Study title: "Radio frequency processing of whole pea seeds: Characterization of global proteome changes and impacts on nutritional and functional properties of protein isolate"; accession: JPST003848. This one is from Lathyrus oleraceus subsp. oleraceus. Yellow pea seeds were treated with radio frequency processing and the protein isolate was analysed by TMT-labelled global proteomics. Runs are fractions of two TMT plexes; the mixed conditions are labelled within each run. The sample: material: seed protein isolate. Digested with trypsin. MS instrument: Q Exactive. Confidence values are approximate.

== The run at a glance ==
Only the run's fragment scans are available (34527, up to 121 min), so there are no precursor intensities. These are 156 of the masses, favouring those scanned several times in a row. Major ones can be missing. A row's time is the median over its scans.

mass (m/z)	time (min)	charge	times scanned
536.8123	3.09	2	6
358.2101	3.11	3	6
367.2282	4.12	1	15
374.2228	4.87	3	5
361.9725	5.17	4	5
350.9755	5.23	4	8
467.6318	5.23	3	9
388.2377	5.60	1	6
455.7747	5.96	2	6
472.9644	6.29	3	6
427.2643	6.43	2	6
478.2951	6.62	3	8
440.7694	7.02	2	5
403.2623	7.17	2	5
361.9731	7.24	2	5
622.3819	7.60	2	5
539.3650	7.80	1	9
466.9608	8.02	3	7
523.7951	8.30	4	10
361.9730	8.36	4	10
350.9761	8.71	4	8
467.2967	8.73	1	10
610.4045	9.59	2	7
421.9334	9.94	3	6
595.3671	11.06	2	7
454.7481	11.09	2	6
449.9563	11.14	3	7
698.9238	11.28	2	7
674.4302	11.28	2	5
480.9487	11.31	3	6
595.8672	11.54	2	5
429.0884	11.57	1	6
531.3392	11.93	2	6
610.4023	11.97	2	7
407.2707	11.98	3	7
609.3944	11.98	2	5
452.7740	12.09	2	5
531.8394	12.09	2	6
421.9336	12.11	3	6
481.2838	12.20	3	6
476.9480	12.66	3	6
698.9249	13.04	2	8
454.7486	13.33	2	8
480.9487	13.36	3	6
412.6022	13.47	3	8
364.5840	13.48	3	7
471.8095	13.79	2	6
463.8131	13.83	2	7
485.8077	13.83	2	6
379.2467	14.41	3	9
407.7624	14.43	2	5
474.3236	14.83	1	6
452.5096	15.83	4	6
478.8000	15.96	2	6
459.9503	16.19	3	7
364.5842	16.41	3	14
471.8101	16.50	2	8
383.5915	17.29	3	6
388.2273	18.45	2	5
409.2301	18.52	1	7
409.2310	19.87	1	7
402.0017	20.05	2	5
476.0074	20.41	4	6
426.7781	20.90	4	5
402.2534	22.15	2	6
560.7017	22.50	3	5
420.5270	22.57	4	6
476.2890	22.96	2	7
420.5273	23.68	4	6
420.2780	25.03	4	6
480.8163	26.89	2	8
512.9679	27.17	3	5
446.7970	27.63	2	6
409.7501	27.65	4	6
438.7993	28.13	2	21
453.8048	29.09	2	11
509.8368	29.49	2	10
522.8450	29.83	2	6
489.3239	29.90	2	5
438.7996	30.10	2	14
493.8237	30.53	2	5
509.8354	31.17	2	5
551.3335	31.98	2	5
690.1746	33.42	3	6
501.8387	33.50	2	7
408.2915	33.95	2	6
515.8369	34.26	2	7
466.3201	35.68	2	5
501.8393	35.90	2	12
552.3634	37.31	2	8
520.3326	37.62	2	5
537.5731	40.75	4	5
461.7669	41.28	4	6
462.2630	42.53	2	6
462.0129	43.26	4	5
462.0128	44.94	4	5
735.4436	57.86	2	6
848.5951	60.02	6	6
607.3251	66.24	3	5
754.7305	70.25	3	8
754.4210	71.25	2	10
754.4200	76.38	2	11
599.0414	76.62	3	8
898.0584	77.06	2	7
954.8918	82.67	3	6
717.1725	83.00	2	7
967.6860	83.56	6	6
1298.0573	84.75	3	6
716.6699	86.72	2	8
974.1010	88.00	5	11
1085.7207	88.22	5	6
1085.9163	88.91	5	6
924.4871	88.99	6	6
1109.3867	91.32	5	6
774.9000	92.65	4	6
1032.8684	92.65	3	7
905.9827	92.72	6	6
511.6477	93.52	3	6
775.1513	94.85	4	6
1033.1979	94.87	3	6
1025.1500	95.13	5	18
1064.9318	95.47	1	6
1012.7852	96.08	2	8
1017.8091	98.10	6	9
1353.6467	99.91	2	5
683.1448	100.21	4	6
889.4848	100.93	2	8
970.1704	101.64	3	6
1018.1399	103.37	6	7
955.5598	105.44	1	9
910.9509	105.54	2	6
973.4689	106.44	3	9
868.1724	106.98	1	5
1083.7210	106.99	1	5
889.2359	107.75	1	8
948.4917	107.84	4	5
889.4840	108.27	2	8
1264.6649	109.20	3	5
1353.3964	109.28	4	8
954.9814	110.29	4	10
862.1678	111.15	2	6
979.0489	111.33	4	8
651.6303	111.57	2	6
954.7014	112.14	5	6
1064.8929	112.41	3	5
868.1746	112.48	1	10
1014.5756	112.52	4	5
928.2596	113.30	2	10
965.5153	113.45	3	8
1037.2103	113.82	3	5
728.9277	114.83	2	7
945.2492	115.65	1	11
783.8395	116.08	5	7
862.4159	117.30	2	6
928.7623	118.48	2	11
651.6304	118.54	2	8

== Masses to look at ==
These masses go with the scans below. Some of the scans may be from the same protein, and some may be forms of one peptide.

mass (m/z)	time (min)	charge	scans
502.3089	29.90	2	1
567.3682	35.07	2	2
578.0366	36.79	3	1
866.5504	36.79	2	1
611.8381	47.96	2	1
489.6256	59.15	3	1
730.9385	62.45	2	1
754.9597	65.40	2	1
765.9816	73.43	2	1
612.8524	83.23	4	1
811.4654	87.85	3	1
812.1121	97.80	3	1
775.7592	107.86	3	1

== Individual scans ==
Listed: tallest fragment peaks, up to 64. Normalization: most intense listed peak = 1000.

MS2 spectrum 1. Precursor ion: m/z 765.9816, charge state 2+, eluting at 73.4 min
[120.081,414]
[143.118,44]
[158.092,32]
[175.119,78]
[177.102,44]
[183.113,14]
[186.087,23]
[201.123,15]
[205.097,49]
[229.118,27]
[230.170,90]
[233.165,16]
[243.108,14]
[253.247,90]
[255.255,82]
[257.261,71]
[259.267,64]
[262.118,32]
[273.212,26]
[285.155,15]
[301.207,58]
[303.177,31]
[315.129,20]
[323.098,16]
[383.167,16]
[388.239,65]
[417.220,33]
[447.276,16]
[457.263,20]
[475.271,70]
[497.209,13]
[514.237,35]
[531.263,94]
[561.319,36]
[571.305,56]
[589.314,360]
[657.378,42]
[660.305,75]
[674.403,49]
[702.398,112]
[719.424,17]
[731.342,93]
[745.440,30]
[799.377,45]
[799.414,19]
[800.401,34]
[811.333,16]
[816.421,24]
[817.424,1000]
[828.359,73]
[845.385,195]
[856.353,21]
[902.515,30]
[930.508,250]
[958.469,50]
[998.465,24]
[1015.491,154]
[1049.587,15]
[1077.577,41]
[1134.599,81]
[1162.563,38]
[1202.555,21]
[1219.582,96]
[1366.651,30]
Candidate: unidentified
Seems to contain ions of: [+229.1629]-ASSNLDLFGFGINAENNQR, 3+, precursor 766.06. Ions: y(1) 175.119, y(2) 303.177, b(2) 388.239, y(3) 417.220, b(3) 475.271, y(4) 531.263, b(4) 589.314, y(5) 660.305, b(5) 702.398, y(6) 731.342, b(6) 817.424, y(7) 845.385, b(7) 930.508, y(8) 958.469, y(9) 1015.491, b(8) 1077.577, b(9) 1134.599, y(10) 1162.563, y(11) 1219.582, y(12) 1366.651

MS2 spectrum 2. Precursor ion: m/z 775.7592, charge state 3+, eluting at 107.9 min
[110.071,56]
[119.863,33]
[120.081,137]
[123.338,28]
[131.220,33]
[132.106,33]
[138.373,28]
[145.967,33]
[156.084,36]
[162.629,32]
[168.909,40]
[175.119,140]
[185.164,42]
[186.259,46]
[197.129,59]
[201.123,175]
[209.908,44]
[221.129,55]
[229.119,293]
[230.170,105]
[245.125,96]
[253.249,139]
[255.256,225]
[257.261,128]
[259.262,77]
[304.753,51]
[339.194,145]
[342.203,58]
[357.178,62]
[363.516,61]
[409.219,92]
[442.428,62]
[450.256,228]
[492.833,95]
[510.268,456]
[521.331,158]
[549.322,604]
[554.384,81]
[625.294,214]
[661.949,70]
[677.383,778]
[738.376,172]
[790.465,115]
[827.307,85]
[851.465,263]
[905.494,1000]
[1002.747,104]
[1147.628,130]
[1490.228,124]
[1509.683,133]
Candidate: [+229.1629]-YGVQIDIEVLDLLDTFSR [near certain]
Protein: UspA domain-containing protein (KIW84_076603, A0A9D5A1D2)
Peak identities:
175.119: y(1)
409.219: y(3)
510.268: y(4)
625.294: y(5)
738.376: y(6)
851.465: y(7)
450.256: b(2)
549.322: b(3)
677.383: b(4)
790.465: b(5)
905.494: b(6)
1147.628: b(8)
245.125: y(2)-17
521.331: a(3)
201.123: int ID-28
229.119: int ID
342.203: int IDI
357.178: int QID
120.081: immonium F
230.170: intact tag

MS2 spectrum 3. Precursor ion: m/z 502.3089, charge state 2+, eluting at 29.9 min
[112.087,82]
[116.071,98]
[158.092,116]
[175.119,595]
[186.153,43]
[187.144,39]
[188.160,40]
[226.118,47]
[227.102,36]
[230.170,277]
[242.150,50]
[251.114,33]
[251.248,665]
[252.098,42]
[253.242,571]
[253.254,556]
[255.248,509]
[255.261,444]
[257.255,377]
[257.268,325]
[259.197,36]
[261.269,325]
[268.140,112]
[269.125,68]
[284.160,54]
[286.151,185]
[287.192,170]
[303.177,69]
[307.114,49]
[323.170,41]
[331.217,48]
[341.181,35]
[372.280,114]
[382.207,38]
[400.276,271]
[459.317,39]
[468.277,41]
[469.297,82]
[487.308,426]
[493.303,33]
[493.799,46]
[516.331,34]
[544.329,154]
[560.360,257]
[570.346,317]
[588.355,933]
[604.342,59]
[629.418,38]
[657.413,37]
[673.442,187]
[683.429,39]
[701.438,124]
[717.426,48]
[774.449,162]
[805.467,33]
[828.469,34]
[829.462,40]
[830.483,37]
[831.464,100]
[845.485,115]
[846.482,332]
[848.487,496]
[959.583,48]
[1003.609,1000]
Candidate: [+229.1629]-GLSTIQR [very likely]; alternatively [+229.1629]-GISTIGAR [long shot]
Protein: UspA domain-containing protein (KIW84_076603, A0A9D5A1D2)
Peak identities (best match):
175.119: y(1)
303.177: y(2)
604.342: y(5)
717.426: y(6)
287.192: b(1)
400.276: b(2)
487.308: b(3)
588.355: b(4)
701.438: b(5)
158.092: y(1)-17
286.151: y(2)-17
469.297: b(3)-18
570.346: b(4)-18
683.429: b(5)-18
259.197: a(1)
372.280: a(2)
459.317: a(3)
560.360: a(4)
673.442: a(5)
493.303: parent-18^2+
493.799: parent-17^2+
1003.609: parent
112.087: immonium R-17
230.170: intact tag

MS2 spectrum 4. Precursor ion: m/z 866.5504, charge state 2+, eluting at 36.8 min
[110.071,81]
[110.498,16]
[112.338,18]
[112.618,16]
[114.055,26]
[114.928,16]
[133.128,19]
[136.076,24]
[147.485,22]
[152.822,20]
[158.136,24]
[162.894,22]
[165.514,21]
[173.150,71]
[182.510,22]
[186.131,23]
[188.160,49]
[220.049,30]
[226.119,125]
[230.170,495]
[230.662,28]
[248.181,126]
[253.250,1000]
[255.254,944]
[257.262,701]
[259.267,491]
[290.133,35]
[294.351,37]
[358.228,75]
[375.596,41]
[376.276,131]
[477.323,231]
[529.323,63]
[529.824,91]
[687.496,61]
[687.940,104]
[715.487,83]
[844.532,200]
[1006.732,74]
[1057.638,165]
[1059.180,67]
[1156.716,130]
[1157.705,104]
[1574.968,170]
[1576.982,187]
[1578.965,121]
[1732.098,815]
Candidate: [+229.1629]-QK[+229.1629]EVNVVTK[+229.1629] [near certain]
Protein: UspA domain-containing protein (KIW84_076603, A0A9D5A1D2)
Peak identities:
376.276: y(1)
477.323: y(2)
687.940: y(8)^2+
358.228: b(1)
715.487: b(2)
844.532: b(3)
1057.638: b(5)
529.323: b(5)^2+
1156.716: b(6)
687.496: a(2)
1732.098: parent
230.170: intact tag

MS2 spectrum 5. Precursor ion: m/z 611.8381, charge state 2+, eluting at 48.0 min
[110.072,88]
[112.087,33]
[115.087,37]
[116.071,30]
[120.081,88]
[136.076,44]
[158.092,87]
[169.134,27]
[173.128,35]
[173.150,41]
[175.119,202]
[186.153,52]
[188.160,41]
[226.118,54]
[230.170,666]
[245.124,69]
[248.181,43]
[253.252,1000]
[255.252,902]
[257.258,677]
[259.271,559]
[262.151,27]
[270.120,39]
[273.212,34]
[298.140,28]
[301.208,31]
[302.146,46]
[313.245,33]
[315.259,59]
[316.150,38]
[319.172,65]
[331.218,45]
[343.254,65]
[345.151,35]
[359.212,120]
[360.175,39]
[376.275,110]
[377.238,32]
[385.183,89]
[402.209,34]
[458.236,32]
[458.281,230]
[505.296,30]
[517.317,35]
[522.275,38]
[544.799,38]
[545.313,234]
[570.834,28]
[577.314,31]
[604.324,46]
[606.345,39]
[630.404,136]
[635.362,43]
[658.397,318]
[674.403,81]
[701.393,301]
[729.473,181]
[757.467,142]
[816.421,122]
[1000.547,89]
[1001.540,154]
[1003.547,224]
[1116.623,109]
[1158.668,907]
Candidate: [+229.1629]-LDSLVM[+15.9949]GSR [near certain]
Protein: UspA domain-containing protein (KIW84_076603, A0A9D5A1D2)
Peak identities:
175.119: y(1)
262.151: y(2)
319.172: y(3)
343.254: b(1)
458.281: b(2)
545.313: b(3)
658.397: b(4)
757.467: b(5)
158.092: y(1)-17
245.124: y(2)-17
302.146: y(3)-17
402.209: y(4)-64
701.393: y(7)-64
816.421: y(8)-64
315.259: a(1)
517.317: a(3)
630.404: a(4)
729.473: a(5)
112.087: immonium R-17
230.170: intact tag

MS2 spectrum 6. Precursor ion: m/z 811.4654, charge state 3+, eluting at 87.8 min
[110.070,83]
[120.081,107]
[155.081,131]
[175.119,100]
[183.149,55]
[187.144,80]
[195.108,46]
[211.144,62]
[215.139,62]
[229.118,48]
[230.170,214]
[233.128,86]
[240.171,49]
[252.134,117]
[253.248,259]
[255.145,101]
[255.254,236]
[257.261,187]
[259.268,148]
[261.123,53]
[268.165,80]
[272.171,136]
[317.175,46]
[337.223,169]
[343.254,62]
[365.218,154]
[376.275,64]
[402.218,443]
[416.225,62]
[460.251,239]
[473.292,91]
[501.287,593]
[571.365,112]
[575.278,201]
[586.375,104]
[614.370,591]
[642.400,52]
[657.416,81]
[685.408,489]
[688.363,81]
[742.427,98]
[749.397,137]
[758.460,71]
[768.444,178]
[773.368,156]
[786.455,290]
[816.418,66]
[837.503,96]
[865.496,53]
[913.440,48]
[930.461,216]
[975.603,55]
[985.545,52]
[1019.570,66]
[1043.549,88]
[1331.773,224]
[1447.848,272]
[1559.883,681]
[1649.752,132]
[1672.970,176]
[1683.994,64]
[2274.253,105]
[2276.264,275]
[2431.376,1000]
Candidate: [+229.1629]-LLDAVEDLK[+229.1629]LDSLVMGSR [very likely]
Protein: UspA domain-containing protein (KIW84_076603, A0A9D5A1D2)
Peak identities:
175.119: y(1)
749.397: y(7)
1447.848: y(11)
343.254: b(1)
571.365: b(3)
642.400: b(4)
985.545: b(7)
1683.994: b(11)
230.170: intact tag

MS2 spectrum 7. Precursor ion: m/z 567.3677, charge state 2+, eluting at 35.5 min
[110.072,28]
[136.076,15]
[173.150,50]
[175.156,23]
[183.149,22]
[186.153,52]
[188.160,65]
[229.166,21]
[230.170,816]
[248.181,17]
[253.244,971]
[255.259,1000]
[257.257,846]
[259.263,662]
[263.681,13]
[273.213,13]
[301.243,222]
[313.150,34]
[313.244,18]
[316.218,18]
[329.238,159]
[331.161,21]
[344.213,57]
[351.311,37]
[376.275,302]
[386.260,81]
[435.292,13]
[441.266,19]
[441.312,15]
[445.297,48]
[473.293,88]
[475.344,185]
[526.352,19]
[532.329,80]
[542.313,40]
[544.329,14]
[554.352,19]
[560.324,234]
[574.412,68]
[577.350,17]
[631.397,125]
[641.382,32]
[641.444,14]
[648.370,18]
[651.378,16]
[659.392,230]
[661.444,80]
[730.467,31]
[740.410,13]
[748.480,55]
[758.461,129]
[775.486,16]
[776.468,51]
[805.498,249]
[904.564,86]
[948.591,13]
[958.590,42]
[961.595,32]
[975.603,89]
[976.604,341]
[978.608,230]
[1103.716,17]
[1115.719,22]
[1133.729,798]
Candidate: [+229.1629]-VGSSVVK[+229.1629] [near certain]
Protein: Aspartic proteinase (KIW84_030721, A0A9D4XQI1)
Peak identities:
376.275: y(1)
475.344: y(2)
574.412: y(3)
661.444: y(4)
748.480: y(5)
805.498: y(6)
329.238: b(1)
386.260: b(2)
473.293: b(3)
560.324: b(4)
659.392: b(5)
758.461: b(6)
730.467: y(5)-18
542.313: b(4)-18
641.382: b(5)-18
301.243: a(1)
445.297: a(3)
532.329: a(4)
631.397: a(5)
1133.729: parent
331.161: int GSSV
230.170: intact tag

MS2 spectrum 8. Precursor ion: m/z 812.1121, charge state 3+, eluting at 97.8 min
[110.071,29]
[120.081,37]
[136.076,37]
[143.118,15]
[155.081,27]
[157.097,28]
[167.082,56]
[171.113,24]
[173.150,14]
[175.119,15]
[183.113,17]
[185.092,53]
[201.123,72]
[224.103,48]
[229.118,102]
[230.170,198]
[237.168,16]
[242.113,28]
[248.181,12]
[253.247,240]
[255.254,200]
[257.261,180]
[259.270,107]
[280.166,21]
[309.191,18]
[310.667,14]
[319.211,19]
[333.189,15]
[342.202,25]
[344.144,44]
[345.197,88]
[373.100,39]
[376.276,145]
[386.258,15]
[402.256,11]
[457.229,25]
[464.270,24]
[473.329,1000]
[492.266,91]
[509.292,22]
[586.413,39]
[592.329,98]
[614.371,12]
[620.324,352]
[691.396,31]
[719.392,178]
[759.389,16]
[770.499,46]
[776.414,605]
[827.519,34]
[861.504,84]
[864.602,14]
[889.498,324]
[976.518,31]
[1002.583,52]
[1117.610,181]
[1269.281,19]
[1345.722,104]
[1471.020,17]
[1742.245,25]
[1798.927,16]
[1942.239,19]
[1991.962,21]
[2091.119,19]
Candidate: [+229.1629]-DFQVGLLDIDIC[+45.9877]GPSIPK[+229.1629] [very likely]
Protein: Cytosolic Fe-S cluster assembly factor NBP35 (NBP35, A0A9D5A310)
Peak identities:
376.276: y(1)
473.329: y(2)
237.168: y(2)^2+
586.413: y(3)
770.499: y(5)
827.519: y(6)
976.518: y(7)
345.197: b(1)
492.266: b(2)
620.324: b(3)
719.392: b(4)
776.414: b(5)
889.498: b(6)
1002.583: b(7)
1117.610: b(8)
1345.722: b(10)
759.389: b(5)-17
464.270: a(2)
592.329: a(3)
691.396: a(4)
861.504: a(6)
143.118: int GL-28
155.081: int GP
157.097: int VG
167.082: int PS-18
171.113: int GL
183.113: int SI-18
185.092: int PS
201.123: int SI
224.103: int GPS-18
229.118: int LD
242.113: int GPS
342.202: int LLD
344.144: int DID
457.229: int LDID
120.081: immonium F
230.170: intact tag

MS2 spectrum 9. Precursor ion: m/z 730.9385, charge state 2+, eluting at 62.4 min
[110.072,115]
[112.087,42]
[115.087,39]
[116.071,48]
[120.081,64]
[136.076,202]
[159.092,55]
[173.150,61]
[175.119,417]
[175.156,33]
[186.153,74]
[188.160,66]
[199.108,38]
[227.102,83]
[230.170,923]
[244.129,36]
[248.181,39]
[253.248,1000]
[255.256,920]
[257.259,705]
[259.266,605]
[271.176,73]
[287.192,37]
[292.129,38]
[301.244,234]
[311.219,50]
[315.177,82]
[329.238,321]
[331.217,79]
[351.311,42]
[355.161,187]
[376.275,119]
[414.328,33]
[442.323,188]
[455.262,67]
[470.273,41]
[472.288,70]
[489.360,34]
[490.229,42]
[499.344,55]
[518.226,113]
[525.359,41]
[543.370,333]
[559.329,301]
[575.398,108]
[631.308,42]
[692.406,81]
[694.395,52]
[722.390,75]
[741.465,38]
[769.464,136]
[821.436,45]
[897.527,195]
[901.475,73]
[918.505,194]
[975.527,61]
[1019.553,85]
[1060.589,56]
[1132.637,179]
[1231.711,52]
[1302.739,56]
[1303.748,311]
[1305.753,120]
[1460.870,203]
Candidate: [+229.1629]-VLTPEQYILR [near certain]
Protein: Aspartic proteinase (KIW84_030721, A0A9D4XQI1)
Peak identities:
175.119: y(1)
692.406: y(5)
918.505: y(7)
1019.553: y(8)
1132.637: y(9)
329.238: b(1)
442.323: b(2)
543.370: b(3)
769.464: b(5)
897.527: b(6)
1060.589: b(7)
271.176: y(2)-17
901.475: y(7)-17
525.359: b(3)-18
301.244: a(1)
414.328: a(2)
1460.870: parent
355.161: int PEQ
518.226: int PEQY
631.308: int PEQYI
112.087: immonium R-17
136.076: immonium Y
230.170: intact tag

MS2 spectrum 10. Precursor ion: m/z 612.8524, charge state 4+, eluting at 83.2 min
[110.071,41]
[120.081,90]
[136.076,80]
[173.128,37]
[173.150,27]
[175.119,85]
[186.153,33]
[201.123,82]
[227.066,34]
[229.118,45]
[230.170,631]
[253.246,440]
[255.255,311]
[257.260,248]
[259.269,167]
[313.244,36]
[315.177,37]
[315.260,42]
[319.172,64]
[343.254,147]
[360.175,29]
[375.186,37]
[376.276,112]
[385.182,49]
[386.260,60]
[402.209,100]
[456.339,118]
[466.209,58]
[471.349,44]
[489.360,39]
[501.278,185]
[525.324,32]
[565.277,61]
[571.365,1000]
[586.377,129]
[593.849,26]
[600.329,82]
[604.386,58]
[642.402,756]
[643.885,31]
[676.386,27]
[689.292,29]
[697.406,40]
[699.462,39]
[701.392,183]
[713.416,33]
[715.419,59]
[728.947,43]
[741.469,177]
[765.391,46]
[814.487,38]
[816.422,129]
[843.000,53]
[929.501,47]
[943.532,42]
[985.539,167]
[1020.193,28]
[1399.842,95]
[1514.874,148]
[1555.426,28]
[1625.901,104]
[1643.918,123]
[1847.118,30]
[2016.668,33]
Against scan 6, this peptide measures about 16.01 Da heavier. Recurring here: that scan's b(1), b(3), b(4), b(7) and y(1). Moved by the same mass: scan 6's y(7) to 765.391.
Candidate: [+229.1629]-LLDAVEDLK[+229.1629]LDSLVM[+15.9949]GSR [near certain]
Protein: UspA domain-containing protein (KIW84_076603, A0A9D5A1D2)
Peak identities:
175.119: y(1)
319.172: y(3)
466.209: y(4)
565.277: y(5)
765.391: y(7)
343.254: b(1)
456.339: b(2)
571.365: b(3)
642.402: b(4)
741.469: b(5)
985.539: b(7)
402.209: y(4)-64
501.278: y(5)-64
701.392: y(7)-64
816.422: y(8)-64
929.501: y(9)-64
1399.842: y(11)-64
1514.874: y(12)-64
1643.918: y(13)-64
315.260: a(1)
586.377: int DLK[+229.1629]
699.462: int DLK[+229.1629]L
715.419: int EDLK[+229.1629]
230.170: intact tag

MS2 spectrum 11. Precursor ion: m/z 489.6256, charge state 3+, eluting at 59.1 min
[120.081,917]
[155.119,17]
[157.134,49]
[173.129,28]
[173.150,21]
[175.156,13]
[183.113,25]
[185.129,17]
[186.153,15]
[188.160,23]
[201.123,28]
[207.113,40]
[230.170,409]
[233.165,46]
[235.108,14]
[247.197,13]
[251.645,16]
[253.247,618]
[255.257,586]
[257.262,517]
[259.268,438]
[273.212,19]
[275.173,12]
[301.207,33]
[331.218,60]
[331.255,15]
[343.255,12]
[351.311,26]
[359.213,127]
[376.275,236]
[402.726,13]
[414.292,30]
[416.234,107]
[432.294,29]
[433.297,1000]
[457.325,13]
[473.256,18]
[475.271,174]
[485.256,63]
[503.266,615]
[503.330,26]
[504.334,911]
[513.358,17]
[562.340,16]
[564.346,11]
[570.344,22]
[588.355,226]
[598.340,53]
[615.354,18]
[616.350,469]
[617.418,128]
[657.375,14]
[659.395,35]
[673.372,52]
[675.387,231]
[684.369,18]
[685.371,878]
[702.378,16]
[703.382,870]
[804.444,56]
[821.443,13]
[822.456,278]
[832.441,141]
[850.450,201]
Candidate: [+229.1629]-EGSLSFLAGK[+229.1629] [near certain]
Protein: Aspartic proteinase (KIW84_030721, A0A9D4XQI1)
Peak identities:
376.275: y(1)
433.297: y(2)
504.334: y(3)
617.418: y(4)
359.213: b(1)
416.234: b(2)
503.266: b(3)
616.350: b(4)
703.382: b(5)
850.450: b(6)
485.256: b(3)-18
598.340: b(4)-18
685.371: b(5)-18
832.441: b(6)-18
331.218: a(1)
475.271: a(3)
588.355: a(4)
675.387: a(5)
822.456: a(6)
157.134: int LA-28
173.129: int SL-28
183.113: int SL-18
185.129: int LA
201.123: int SL
207.113: int SF-28
235.108: int SF
120.081: immonium F
230.170: intact tag

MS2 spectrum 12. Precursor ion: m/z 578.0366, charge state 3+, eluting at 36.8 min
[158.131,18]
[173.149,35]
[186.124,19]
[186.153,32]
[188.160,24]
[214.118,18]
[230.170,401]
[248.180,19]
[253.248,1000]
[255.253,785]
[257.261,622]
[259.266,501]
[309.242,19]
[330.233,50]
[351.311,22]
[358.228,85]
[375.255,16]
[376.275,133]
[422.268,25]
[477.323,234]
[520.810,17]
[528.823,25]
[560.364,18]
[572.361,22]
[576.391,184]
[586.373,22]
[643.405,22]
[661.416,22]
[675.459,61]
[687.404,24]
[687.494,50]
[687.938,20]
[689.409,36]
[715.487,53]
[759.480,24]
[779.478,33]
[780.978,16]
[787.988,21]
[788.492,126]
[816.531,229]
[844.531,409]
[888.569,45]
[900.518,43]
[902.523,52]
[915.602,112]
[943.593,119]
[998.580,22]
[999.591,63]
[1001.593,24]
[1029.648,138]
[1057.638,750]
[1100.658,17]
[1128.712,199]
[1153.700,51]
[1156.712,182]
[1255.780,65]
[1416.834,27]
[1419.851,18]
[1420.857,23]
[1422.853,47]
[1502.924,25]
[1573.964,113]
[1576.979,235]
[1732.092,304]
The same neutral mass as scan 4, at another charge and at about the same time. The peaks in common include scan 4's b(1), b(2), b(3), b(5), b(6), y(1), y(2) and y(8)^2+.
Candidate: [+229.1629]-QK[+229.1629]EVNVVTK[+229.1629] [near certain]
Protein: UspA domain-containing protein (KIW84_076603, A0A9D5A1D2)
Peak identities:
376.275: y(1)
477.323: y(2)
576.391: y(3)
675.459: y(4)
888.569: y(6)
687.938: y(8)^2+
358.228: b(1)
715.487: b(2)
844.531: b(3)
943.593: b(4)
1057.638: b(5)
1156.712: b(6)
1255.780: b(7)
520.810: b(5)-17^2+
330.233: a(1)
687.494: a(2)
816.531: a(3)
915.602: a(4)
1029.648: a(5)
1128.712: a(6)
572.361: parent-17^3+
1732.092: parent
586.373: int K[+229.1629]EV
230.170: intact tag

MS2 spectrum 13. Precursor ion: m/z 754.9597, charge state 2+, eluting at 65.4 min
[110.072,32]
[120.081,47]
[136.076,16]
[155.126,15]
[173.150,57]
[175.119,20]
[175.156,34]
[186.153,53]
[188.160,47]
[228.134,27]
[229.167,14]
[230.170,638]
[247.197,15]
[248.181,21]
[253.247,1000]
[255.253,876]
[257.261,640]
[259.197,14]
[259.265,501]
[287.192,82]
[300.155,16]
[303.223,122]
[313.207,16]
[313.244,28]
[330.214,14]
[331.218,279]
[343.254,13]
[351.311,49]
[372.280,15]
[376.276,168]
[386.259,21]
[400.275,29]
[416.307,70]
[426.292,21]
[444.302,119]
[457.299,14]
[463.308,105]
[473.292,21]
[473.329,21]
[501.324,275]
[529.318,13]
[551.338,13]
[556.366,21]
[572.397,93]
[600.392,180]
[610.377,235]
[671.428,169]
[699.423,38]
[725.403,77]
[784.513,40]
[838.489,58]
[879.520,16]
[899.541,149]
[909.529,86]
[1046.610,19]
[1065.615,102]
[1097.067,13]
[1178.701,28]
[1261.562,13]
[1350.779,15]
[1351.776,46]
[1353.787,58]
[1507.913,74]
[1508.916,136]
Candidate: [+229.1629]-TIGVALDFSK[+229.1629] [near certain]
Protein: UspA domain-containing protein (KIW84_076603, A0A9D5A1D2)
Peak identities:
376.276: y(1)
463.308: y(2)
610.377: y(3)
725.403: y(4)
838.489: y(5)
909.529: y(6)
1065.615: y(8)
1178.701: y(9)
331.218: b(1)
444.302: b(2)
501.324: b(3)
600.392: b(4)
671.428: b(5)
784.513: b(6)
899.541: b(7)
1046.610: b(8)
426.292: b(2)-18
303.223: a(1)
416.307: a(2)
473.329: a(3)
572.397: a(4)
1508.916: parent
228.134: int GVA
300.155: int ALD
120.081: immonium F
230.170: intact tag

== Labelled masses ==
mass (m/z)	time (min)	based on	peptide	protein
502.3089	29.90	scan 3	[+229.1629]-GLSTIQR	UspA domain-containing protein (A0A9D5A1D2)
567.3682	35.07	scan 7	[+229.1629]-VGSSVVK[+229.1629]	Aspartic proteinase (A0A9D4XQI1)
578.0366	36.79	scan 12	[+229.1629]-QK[+229.1629]EVNVVTK[+229.1629]	UspA domain-containing protein (A0A9D5A1D2)
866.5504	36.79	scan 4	[+229.1629]-QK[+229.1629]EVNVVTK[+229.1629]	UspA domain-containing protein (A0A9D5A1D2)
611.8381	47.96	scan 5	[+229.1629]-LDSLVM[+15.9949]GSR	UspA domain-containing protein (A0A9D5A1D2)
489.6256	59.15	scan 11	[+229.1629]-EGSLSFLAGK[+229.1629]	Aspartic proteinase (A0A9D4XQI1)
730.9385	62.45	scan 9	[+229.1629]-VLTPEQYILR	Aspartic proteinase (A0A9D4XQI1)
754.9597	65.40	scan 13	[+229.1629]-TIGVALDFSK[+229.1629]	UspA domain-containing protein (A0A9D5A1D2)
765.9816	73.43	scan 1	not assigned	-
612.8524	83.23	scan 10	[+229.1629]-LLDAVEDLK[+229.1629]LDSLVM[+15.9949]GSR	UspA domain-containing protein (A0A9D5A1D2)
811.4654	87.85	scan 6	[+229.1629]-LLDAVEDLK[+229.1629]LDSLVMGSR	UspA domain-containing protein (A0A9D5A1D2)
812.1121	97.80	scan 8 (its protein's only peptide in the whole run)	[+229.1629]-DFQVGLLDIDIC[+45.9877]GPSIPK[+229.1629]	NBP35 (rests on one peptide)
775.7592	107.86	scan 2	[+229.1629]-YGVQIDIEVLDLLDTFSR	UspA domain-containing protein (A0A9D5A1D2)

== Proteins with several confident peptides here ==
- Scans 2, 3, 4, 5, 6, 10, 12 and 13: 6 peptides of UspA domain-containing protein (KIW84_076603, A0A9D5A1D2). These scans cover residues 31-40, 100-126 and 136-160 of its 187 residues.
- Scans 7, 9 and 11: 3 peptides of Aspartic proteinase (KIW84_030721, A0A9D4XQI1). These scans cover residues 164-170, 180-189 and 447-456 of its 509 residues.